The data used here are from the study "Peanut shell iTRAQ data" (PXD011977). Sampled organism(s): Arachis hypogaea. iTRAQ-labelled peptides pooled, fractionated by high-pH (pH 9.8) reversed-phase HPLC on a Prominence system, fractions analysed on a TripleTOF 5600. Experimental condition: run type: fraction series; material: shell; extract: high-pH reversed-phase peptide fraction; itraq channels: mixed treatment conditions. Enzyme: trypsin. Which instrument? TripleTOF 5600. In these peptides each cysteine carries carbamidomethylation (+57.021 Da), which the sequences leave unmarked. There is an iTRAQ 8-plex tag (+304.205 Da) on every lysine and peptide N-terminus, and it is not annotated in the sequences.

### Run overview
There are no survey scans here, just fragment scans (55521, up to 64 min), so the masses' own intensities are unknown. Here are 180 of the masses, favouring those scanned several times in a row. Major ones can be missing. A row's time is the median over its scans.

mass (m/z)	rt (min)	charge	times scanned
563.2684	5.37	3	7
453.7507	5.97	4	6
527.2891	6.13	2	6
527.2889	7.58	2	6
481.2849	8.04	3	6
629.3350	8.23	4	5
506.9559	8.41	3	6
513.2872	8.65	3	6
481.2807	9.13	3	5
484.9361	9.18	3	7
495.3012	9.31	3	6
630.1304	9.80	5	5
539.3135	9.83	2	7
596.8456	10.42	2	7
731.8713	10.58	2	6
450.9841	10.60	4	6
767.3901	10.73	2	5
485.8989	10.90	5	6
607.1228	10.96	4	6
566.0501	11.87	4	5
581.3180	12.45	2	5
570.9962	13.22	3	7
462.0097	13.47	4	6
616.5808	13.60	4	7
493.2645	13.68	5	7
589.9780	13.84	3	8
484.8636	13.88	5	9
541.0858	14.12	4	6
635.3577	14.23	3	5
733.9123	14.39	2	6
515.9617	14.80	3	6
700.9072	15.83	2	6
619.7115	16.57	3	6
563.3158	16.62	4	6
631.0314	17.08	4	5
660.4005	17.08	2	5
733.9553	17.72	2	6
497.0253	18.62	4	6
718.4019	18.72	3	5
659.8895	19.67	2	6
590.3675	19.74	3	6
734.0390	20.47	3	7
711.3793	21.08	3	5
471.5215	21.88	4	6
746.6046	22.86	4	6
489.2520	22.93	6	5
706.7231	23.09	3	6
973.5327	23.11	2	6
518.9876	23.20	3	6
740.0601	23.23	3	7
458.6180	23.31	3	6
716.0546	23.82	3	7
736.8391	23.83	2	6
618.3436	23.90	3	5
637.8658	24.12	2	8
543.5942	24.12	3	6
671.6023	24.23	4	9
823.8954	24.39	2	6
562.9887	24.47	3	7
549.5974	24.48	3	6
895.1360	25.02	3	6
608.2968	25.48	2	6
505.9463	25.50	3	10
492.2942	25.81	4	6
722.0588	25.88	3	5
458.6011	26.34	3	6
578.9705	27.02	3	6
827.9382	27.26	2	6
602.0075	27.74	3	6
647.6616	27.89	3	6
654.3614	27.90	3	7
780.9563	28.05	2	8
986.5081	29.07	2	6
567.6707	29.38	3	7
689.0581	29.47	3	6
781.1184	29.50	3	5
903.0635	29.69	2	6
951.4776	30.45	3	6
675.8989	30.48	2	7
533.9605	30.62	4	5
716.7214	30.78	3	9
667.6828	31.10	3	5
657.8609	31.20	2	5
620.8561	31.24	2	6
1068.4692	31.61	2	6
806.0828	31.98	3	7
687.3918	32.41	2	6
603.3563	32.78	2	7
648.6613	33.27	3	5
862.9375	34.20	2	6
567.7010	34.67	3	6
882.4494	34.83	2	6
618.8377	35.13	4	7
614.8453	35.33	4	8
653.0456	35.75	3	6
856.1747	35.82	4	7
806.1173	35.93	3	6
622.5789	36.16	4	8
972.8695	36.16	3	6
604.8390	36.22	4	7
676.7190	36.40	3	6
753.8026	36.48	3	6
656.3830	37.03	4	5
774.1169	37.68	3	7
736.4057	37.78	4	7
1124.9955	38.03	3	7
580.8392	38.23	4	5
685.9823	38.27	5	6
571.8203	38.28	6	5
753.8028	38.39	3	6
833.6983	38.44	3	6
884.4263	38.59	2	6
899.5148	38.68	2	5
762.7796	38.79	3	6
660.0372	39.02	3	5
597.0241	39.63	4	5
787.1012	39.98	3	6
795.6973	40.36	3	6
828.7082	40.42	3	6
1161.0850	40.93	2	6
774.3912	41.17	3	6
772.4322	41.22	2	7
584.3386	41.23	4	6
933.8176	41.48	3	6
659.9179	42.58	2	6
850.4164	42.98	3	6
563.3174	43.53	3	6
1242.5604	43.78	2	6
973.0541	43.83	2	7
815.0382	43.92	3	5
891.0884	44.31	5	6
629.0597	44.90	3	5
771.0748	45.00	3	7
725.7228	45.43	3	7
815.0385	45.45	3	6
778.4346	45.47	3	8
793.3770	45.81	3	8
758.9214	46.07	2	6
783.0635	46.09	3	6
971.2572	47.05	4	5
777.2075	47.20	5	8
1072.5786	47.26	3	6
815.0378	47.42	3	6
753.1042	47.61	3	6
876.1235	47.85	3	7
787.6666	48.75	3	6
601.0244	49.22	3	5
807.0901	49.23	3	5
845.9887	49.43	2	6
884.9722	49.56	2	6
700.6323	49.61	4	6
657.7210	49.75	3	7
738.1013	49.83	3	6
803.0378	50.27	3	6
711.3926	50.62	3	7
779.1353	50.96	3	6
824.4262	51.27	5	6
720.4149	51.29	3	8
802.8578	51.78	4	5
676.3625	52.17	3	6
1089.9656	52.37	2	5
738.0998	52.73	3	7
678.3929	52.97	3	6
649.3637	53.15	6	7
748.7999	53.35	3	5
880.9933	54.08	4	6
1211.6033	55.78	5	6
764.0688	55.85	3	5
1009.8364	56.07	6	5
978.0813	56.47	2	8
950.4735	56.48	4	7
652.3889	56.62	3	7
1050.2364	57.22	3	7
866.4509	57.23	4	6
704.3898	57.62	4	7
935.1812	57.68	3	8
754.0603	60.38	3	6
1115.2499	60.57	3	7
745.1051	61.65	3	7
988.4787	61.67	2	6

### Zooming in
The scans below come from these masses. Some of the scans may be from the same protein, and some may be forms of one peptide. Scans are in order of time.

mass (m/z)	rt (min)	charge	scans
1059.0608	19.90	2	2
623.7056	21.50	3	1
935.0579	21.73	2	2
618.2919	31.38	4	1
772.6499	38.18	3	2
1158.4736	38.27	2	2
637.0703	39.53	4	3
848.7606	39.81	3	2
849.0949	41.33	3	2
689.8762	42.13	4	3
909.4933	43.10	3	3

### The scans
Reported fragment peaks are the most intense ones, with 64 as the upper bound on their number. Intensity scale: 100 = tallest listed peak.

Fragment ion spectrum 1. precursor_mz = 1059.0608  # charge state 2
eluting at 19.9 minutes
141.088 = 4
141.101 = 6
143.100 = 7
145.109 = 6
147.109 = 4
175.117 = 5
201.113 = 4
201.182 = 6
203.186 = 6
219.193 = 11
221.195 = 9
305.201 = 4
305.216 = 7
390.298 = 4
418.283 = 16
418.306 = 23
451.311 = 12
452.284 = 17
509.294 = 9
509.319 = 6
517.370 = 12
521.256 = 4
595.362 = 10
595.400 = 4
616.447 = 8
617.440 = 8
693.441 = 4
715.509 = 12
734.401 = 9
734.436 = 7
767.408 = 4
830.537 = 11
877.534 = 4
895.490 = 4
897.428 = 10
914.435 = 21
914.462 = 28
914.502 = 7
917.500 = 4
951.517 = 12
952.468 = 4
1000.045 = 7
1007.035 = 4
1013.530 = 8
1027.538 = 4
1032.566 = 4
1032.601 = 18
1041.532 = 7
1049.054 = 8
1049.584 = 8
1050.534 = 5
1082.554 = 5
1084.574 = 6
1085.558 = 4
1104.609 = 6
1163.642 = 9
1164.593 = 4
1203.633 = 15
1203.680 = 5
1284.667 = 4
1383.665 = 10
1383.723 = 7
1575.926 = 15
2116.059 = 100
Call: FGPQPAMAVPPAQQMSR [confident, 99%]
Source protein: PLAC8 family protein (Ahy_B05g078932, A0A444Z8L0)
Explained peaks: 175.117 is y1 | 452.284 is b1 | 509.294 is b2 | 521.256 is y4 | 734.401 is b4 | 897.428 is y8-NH3 | 914.462 is y8 | 1013.530 is y9 | 1050.534 is p-NH3 2+ | 1084.574 is y10 | 1203.633 is b9 | 1383.665 is y13

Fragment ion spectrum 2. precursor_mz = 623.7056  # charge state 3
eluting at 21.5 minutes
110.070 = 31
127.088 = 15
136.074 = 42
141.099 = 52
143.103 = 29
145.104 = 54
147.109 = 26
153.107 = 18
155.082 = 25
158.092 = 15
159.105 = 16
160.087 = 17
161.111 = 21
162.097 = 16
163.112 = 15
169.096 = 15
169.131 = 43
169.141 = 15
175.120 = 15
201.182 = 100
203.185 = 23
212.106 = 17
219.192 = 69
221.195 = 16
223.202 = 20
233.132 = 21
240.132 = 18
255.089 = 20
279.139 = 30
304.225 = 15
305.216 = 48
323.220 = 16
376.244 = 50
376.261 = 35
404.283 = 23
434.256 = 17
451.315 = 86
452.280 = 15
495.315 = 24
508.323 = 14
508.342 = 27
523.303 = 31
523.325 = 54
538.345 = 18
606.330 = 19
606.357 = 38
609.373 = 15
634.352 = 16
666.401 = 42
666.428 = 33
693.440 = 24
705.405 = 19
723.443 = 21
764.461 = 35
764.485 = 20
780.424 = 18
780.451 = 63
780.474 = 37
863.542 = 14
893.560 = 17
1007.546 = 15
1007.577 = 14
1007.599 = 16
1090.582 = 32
Call: AFTVGIGGPVGTGK [confident, 99%]
Source protein: Urease accessory protein G (Ahy_B03g062090, A0A444ZT13)
Explained peaks: 376.244 is b1 | 451.315 is y1 | 495.315 is a2 | 508.342 is y2 | 523.325 is b2 | 606.357 is b3-H2O | 609.373 is y3 | 666.401 is y4 | 723.443 is b4 | 780.451 is b5 | 1007.577 is b8

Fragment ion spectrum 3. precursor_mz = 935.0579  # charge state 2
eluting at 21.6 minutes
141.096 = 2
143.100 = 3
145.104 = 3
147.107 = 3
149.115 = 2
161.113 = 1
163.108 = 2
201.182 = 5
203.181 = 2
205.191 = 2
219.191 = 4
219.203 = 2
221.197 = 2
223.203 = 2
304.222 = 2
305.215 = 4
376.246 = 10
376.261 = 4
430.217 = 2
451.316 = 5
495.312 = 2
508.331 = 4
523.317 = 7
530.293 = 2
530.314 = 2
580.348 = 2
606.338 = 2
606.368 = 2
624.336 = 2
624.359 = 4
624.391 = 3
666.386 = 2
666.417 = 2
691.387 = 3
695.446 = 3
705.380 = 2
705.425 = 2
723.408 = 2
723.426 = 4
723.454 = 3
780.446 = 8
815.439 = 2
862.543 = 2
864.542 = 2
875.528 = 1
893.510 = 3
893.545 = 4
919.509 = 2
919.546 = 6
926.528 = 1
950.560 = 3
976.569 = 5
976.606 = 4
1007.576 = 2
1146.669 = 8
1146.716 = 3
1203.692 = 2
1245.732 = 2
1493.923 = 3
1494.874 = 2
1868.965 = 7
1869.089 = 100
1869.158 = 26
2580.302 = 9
Same neutral mass as scan 2, in a different charge state and at about the same time. Recurring here: that scan's b1, b2, b4, b5, b8, y1, y2 and y4.
Call: AFTVGIGGPVGTGK [confident, 99%]
Source protein: Urease accessory protein G (Ahy_B03g062090, A0A444ZT13)
Explained peaks: 376.246 is b1 | 451.316 is y1 | 495.312 is a2 | 508.331 is y2 | 523.317 is b2 | 624.359 is b3 | 666.417 is y4 | 705.425 is b4-H2O | 723.426 is b4 | 780.446 is b5 | 862.543 is y6 | 875.528 is b6-H2O | 893.545 is b6 | 919.546 is y7 | 926.528 is p-NH3 2+ | 950.560 is b7 | 976.569 is y8 | 1007.576 is b8 | 1146.669 is y10 | 1203.692 is b10 | 1245.732 is y11 | 1869.089 is p

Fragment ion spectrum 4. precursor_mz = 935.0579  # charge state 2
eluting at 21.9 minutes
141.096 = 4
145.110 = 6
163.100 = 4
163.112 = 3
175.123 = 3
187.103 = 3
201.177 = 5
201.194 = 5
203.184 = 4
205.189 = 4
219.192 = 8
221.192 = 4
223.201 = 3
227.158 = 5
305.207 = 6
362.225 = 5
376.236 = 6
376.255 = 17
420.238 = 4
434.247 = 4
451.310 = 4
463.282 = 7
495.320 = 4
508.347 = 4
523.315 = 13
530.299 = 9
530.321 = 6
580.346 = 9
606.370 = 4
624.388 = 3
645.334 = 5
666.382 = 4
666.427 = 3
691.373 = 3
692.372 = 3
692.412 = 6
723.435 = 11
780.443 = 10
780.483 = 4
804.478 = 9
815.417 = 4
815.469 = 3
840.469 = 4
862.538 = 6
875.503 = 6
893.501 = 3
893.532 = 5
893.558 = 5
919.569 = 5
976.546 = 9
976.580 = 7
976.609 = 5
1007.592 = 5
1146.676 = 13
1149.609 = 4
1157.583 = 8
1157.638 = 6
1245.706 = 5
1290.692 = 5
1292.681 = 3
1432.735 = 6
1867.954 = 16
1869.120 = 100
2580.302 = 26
Same precursor as scan 3 and at about the same time. The peaks in common include that scan's b4, b5, b6, b8, y1, y6, y8 and y10.
Call: AFTVGIGGPVGTGK [confident, 99%]
Source protein: Urease accessory protein G (Ahy_B03g062090, A0A444ZT13)
Explained peaks: 376.255 is b1 | 451.310 is y1 | 495.320 is a2 | 508.347 is y2 | 523.315 is b2 | 723.435 is b4 | 780.443 is b5 | 862.538 is y6 | 893.532 is b6 | 919.569 is y7 | 976.580 is y8 | 1007.592 is b8 | 1146.676 is y10 | 1869.120 is p

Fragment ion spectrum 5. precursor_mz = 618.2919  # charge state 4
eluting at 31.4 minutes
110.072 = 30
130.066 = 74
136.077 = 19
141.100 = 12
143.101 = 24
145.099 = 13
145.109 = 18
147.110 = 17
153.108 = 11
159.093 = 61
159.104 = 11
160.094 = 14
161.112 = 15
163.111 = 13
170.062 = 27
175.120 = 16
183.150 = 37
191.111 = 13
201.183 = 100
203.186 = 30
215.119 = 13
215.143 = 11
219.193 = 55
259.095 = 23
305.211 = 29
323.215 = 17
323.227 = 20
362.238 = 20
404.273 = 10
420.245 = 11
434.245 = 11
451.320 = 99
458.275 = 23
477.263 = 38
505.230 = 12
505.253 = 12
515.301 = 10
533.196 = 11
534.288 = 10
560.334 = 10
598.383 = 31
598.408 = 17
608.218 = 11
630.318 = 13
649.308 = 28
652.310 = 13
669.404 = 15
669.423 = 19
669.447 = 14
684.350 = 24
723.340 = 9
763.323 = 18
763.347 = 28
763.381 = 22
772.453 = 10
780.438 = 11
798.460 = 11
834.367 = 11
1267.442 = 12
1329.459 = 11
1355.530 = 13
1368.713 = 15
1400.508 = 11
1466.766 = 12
Call: unassigned

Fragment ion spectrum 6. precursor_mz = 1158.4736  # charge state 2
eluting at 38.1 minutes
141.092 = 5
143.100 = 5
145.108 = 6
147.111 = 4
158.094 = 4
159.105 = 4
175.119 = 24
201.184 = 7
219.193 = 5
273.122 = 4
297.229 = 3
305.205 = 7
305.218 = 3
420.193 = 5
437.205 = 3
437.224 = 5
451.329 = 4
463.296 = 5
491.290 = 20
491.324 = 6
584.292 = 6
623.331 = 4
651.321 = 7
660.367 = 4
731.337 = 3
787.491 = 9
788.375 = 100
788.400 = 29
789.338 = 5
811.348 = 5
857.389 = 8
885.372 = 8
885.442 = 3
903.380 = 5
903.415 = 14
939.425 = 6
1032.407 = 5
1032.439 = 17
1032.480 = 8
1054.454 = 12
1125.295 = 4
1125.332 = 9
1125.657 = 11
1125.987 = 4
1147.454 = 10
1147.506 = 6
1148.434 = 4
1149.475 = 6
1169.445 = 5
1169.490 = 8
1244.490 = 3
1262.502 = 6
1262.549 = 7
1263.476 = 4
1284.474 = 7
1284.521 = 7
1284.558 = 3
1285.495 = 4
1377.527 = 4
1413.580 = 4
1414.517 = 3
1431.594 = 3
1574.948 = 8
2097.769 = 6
Call: WCCQDDDEN[Deamidated]GFFFDR [confident, 99%]
Source protein: Glycoside hydrolase family 5 domain-containing protein (Ahy_A02g005385, A0A445E6U9)
Explained peaks: 158.094 is y1-NH3 | 175.119 is y1 | 273.122 is y2-NH3 | 420.193 is y3-NH3 | 463.296 is a1 | 491.290 is b1 | 584.292 is y4 | 623.331 is a2 | 651.321 is b2 | 731.337 is y5 | 788.375 is y6 | 811.348 is b3 | 885.372 is y7-H2O | 903.415 is y7 | 939.425 is b4 | 1032.439 is y8 | 1054.454 is b5 | 1147.454 is y9 | 1149.475 is p-H2O 2+ | 1169.445 is b6 | 1244.490 is y10-H2O | 1262.502 is y10 | 1284.474 is b7 | 1377.527 is y11

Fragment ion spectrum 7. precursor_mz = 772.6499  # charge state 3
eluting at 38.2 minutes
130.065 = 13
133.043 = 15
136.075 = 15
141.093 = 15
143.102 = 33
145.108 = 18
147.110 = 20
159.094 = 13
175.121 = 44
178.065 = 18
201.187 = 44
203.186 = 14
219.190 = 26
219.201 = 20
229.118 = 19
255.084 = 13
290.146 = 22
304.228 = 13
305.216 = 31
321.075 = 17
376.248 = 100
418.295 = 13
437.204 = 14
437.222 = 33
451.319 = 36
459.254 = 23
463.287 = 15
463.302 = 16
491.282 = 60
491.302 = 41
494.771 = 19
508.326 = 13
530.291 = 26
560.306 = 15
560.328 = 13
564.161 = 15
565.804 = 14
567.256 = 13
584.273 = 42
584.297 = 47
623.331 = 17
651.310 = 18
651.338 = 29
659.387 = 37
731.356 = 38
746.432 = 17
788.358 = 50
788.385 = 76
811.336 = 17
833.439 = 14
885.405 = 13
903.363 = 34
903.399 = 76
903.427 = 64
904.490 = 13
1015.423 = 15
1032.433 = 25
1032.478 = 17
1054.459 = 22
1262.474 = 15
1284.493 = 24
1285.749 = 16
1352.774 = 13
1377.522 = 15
Same neutral mass as scan 6, at another charge and at about the same time. Recurring here: that scan's b5, b7, y1, y6, y7, y8, y10 and y11.
Call: WCCQDDDEN[Deamidated]GFFFDR [confident, 99%]
Source protein: Glycoside hydrolase family 5 domain-containing protein (Ahy_A02g005385, A0A445E6U9)
Explained peaks: 133.043 is immonium C(cam) | 159.094 is immonium W | 175.121 is y1 | 290.146 is y2 | 437.222 is y3 | 463.302 is a1 | 491.282 is b1 | 567.256 is y4-NH3 | 584.273 is y4 | 623.331 is a2 | 651.310 is b2 | 731.356 is y5 | 788.385 is y6 | 885.405 is y7-H2O | 903.399 is y7 | 1015.423 is y8-NH3 | 1032.433 is y8 | 1054.459 is b5 | 1262.474 is y10 | 1284.493 is b7 | 1377.522 is y11

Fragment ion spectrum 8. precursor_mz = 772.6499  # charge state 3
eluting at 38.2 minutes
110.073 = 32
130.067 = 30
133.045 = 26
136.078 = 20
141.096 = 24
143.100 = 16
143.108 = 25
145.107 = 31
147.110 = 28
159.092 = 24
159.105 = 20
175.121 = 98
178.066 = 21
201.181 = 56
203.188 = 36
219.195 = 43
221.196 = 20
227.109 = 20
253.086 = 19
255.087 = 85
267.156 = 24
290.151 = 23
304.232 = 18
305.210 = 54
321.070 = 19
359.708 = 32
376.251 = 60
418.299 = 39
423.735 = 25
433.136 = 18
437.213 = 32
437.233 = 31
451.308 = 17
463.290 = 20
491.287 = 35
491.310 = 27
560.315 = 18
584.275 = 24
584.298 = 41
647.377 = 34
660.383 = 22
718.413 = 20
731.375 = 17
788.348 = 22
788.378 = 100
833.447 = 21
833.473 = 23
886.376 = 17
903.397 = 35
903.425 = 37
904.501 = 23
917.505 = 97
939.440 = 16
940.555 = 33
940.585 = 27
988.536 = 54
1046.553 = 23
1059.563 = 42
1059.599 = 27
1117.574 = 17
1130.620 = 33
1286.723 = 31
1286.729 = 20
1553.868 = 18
Same precursor as scan 7 and at about the same time. Recurring here: scan 7's b1, y1, y2, y3, y4, y6 and y7.
Call: WCCQDDDEN[Deamidated]GFFFDR [confident, 99%]
Source protein: Glycoside hydrolase family 5 domain-containing protein (Ahy_A02g005385, A0A445E6U9)
Explained peaks: 159.092 is immonium W | 175.121 is y1 | 290.151 is y2 | 305.210 is whole tag | 437.213 is y3 | 463.290 is a1 | 491.287 is b1 | 584.275 is y4 | 788.378 is y6 | 886.376 is y7-NH3 | 903.397 is y7

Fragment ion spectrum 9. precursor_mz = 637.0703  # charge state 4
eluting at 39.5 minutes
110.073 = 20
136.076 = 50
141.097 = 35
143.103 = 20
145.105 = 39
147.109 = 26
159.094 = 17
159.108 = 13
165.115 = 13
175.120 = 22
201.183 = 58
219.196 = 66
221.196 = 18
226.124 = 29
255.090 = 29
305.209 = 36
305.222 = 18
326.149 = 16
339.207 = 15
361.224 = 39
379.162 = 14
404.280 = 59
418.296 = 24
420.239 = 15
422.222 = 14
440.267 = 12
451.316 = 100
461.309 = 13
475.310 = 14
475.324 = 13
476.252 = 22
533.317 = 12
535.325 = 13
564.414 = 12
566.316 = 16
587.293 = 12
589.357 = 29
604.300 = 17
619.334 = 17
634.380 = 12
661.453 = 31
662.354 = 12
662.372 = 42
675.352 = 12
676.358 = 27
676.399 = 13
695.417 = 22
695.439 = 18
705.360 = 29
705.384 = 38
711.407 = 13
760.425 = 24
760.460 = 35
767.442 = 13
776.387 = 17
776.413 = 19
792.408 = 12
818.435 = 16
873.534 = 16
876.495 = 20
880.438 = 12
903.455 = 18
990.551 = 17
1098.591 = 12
Call: VEEISQTIDSESFTAQN[Deamidated]SVR [confident, 98%]
Source protein: Plastid lipid-associated protein/fibrillin conserved domain-containing protein (Ahy_A04g021162, A0A445DJV5)
Explained peaks: 175.120 is y1 | 361.224 is y3 | 404.280 is b1 | 476.252 is y4 | 533.317 is b2 | 587.293 is y5-NH3 | 604.300 is y5 | 634.380 is a3 | 662.372 is b3 | 675.352 is y6 | 776.387 is y7 | 990.551 is b6

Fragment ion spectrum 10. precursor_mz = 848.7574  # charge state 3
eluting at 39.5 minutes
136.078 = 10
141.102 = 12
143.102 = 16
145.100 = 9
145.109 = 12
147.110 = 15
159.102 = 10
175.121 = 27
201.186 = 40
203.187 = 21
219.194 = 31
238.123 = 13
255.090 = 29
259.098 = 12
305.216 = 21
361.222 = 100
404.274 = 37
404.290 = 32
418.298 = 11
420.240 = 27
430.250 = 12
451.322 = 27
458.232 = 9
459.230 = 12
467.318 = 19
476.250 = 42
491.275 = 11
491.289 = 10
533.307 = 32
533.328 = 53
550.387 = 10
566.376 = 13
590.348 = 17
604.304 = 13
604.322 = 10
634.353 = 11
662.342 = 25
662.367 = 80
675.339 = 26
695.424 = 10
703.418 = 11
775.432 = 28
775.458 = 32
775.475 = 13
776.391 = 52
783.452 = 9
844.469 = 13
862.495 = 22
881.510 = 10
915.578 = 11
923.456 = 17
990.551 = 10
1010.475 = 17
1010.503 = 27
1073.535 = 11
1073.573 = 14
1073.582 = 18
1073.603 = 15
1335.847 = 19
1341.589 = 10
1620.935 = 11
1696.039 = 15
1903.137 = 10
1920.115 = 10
Compared with scan 9, this peptide measures about 1.00 Da lighter. Recurring here: that scan's b1, b2, b3, b6, y1 and y3.
Call: VEEISQTIDSESFTAQNSVR [fairly confident, 90%]
Source protein: Plastid lipid-associated protein/fibrillin conserved domain-containing protein (Ahy_A04g021162, A0A445DJV5)
Explained peaks: 175.121 is y1 | 305.216 is whole tag | 361.222 is y3 | 404.290 is b1 | 458.232 is internal-EISQ | 533.328 is b2 | 662.367 is b3 | 775.458 is b4 | 844.469 is b5-H2O | 862.495 is b5 | 990.551 is b6 | 1073.582 is b7-H2O

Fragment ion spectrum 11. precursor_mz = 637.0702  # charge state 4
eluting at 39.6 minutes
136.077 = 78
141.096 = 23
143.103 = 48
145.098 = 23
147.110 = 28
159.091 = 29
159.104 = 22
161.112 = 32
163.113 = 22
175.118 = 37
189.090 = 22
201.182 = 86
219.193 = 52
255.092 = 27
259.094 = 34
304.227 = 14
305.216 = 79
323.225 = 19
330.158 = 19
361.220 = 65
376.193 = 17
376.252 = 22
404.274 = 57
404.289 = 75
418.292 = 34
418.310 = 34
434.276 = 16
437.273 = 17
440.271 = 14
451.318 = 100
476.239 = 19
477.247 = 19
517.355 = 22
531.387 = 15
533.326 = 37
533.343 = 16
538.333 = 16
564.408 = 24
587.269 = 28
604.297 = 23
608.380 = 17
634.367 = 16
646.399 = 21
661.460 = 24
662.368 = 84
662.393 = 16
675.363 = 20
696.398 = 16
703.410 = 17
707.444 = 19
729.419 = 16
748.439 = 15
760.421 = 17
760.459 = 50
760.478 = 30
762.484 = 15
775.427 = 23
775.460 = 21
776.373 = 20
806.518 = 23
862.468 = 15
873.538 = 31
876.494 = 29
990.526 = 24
The same precursor as scan 9 and at about the same time. Recurring here: scan 9's b1, b2, b3, y1, y3, y5 and y7.
Call: VEEISQTIDSESFTAQN[Deamidated]SVR [confident, 98%]
Source protein: Plastid lipid-associated protein/fibrillin conserved domain-containing protein (Ahy_A04g021162, A0A445DJV5)
Explained peaks: 175.118 is y1 | 361.220 is y3 | 404.274 is b1 | 476.239 is y4 | 533.326 is b2 | 587.269 is y5-NH3 | 604.297 is y5 | 634.367 is a3 | 662.368 is b3 | 775.460 is b4 | 776.373 is y7 | 862.468 is b5 | 990.526 is b6

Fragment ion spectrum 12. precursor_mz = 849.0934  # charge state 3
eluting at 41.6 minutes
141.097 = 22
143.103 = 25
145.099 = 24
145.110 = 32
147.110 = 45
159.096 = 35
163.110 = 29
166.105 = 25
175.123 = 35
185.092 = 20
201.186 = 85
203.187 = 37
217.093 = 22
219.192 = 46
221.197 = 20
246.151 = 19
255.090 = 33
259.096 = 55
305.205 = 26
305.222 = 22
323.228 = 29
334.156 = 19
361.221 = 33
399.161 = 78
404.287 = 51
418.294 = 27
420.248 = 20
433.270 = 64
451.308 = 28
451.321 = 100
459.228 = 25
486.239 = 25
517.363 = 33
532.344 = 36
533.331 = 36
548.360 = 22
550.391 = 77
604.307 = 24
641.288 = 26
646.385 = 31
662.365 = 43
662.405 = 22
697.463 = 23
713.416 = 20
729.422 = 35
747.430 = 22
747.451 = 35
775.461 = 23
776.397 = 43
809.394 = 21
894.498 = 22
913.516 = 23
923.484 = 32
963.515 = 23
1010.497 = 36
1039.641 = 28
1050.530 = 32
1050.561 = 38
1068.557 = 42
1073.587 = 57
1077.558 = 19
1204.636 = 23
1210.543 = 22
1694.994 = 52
Same neutral mass as scan 9, in a different charge state, but 2 min later. Recurring here: that scan's b1, b3, y1, y3, y5 and y7.
Call: VEEISQTIDSESFTAQN[Deamidated]SVR [leaning, 80%]; or VEEISQTIDSESFTAQ[Deamidated]NSVR [doubtful, 5%]
Source protein: Plastid lipid-associated protein/fibrillin conserved domain-containing protein (Ahy_A04g021162, A0A445DJV5)
Explained peaks (best match): 175.123 is y1 | 361.221 is y3 | 404.287 is b1 | 459.228 is y4-NH3 | 533.331 is b2 | 604.307 is y5 | 662.365 is b3 | 775.461 is b4 | 776.397 is y7 | 923.484 is y8 | 1010.497 is y9 | 1073.587 is b7-H2O

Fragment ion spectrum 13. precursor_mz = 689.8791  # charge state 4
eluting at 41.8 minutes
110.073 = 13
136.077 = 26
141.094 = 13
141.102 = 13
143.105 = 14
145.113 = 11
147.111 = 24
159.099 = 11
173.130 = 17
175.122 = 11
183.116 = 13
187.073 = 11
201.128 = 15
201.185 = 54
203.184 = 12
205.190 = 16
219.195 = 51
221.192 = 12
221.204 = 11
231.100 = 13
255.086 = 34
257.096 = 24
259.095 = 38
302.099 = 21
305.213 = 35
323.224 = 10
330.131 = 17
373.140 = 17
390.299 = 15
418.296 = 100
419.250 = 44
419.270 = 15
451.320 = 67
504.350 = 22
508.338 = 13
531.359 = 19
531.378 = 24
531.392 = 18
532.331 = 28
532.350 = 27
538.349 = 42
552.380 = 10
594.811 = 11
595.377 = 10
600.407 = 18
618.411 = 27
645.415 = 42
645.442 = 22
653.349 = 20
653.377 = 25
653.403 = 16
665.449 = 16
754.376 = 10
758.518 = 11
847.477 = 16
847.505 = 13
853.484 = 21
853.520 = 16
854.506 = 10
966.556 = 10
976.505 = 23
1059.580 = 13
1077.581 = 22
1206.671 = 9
Call: LLSNDETEVDDAALISIDSK [fairly confident, 90%]
Source protein: CREG-like beta-barrel domain-containing protein (Ahy_A09g046739, A0A445BQS4)
Explained peaks: 302.099 is internal-DDA | 305.213 is whole tag | 330.131 is internal-VDD | 390.299 is a1 | 418.296 is b1 | 451.320 is y1 | 531.378 is b2 | 538.349 is y2 | 600.407 is b3-H2O | 618.411 is b3 | 653.377 is y3 | 847.477 is b5 | 853.484 is y5 | 1077.581 is b7

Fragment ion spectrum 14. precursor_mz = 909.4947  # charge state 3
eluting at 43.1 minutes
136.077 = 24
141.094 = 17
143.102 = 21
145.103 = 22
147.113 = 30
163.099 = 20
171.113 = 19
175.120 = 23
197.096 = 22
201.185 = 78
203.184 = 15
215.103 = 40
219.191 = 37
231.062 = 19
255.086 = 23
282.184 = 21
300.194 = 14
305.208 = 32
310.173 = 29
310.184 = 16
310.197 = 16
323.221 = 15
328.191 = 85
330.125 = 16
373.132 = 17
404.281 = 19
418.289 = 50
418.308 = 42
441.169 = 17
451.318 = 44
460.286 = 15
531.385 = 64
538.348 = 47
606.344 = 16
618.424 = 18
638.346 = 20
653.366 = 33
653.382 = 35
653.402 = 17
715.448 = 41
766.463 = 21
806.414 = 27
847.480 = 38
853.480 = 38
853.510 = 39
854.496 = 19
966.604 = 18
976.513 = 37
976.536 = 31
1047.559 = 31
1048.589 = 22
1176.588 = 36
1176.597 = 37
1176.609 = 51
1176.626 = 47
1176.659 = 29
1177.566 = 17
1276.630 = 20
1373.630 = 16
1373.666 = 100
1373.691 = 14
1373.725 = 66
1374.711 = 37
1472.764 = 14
Call: LLSNDEAEVDDAALISIDSK [confident, 99%]
Source protein: a variant or close relative of CREG-like beta-barrel domain-containing protein (Ahy_A09g046739, A0A445BQS4)
Explained peaks: 418.289 is b1 | 451.318 is y1 | 531.385 is b2 | 538.348 is y2 | 618.424 is b3 | 653.382 is y3 | 766.463 is y4 | 847.480 is b5 | 853.480 is y5 | 976.536 is b6 | 1047.559 is b7 | 1176.609 is b8 | 1373.666 is b10-NH3

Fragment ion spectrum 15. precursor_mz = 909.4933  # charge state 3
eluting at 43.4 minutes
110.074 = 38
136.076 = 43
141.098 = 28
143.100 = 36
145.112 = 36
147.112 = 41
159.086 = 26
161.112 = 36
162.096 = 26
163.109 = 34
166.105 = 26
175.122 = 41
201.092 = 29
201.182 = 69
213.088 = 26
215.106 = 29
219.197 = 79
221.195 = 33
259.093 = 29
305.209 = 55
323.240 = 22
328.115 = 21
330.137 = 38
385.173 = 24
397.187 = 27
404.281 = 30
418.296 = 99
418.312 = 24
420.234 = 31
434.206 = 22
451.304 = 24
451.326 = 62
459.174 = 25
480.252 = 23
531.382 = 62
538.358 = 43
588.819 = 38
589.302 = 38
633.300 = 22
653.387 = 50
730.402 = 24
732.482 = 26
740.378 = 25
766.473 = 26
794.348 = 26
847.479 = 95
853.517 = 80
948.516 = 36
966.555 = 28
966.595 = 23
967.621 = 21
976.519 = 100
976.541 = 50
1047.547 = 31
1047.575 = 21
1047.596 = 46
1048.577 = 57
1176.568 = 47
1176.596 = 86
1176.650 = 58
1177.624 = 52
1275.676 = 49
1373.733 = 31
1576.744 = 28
The same precursor as scan 14 and at about the same time. Recurring here: that scan's b5, b6, b7, b8, y1, y2, y3 and y4.
Call: LLSNDEAEVDDAALISIDSK [confident, 99%]
Source protein: a variant or close relative of CREG-like beta-barrel domain-containing protein (Ahy_A09g046739, A0A445BQS4)
Explained peaks: 418.296 is b1 | 451.326 is y1 | 459.174 is internal-EVDD | 531.382 is b2 | 538.358 is y2 | 653.387 is y3 | 766.473 is y4 | 847.479 is b5 | 966.595 is y6 | 976.519 is b6 | 1047.575 is b7 | 1176.596 is b8 | 1275.676 is b9 | 1576.744 is b12

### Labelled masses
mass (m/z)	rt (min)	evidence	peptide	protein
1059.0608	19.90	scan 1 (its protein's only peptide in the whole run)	FGPQPAMAVPPAQQMSR	PLAC8 family protein (A0A444Z8L0) (rests on one peptide)
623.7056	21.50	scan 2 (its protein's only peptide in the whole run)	AFTVGIGGPVGTGK	Urease accessory protein G (A0A444ZT13) (rests on one peptide)
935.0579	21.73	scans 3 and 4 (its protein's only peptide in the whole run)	AFTVGIGGPVGTGK	Urease accessory protein G (A0A444ZT13) (rests on one peptide)
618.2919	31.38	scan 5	unlabelled	-
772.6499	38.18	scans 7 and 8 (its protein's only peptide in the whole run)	WCCQDDDEN[Deamidated]GFFFDR	Glycoside hydrolase family 5 domain-containing protein (A0A445E6U9) (rests on one peptide)
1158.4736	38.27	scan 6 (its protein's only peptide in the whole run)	WCCQDDDEN[Deamidated]GFFFDR	Glycoside hydrolase family 5 domain-containing protein (A0A445E6U9) (rests on one peptide)
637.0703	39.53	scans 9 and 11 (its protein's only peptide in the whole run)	VEEISQTIDSESFTAQN[Deamidated]SVR	Plastid lipid-associated protein/fibrillin conserved domain-containing protein (A0A445DJV5) (rests on one peptide)
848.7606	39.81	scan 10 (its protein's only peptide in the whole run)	VEEISQTIDSESFTAQNSVR	Plastid lipid-associated protein/fibrillin conserved domain-containing protein (A0A445DJV5) (rests on one peptide)
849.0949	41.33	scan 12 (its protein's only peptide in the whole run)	VEEISQTIDSESFTAQN[Deamidated]SVR (site uncertain)	Plastid lipid-associated protein/fibrillin conserved domain-containing protein (A0A445DJV5) (rests on one peptide)
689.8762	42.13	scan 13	LLSNDETEVDDAALISIDSK	CREG-like beta-barrel domain-containing protein (A0A445BQS4)
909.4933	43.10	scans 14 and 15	LLSNDEAEVDDAALISIDSK	a variant or close relative of CREG-like beta-barrel domain-containing protein (A0A445BQS4)

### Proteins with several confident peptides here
- Scans 13, 14 and 15: 2 peptides of CREG-like beta-barrel domain-containing protein (Ahy_A09g046739, A0A445BQS4) or of its close relatives.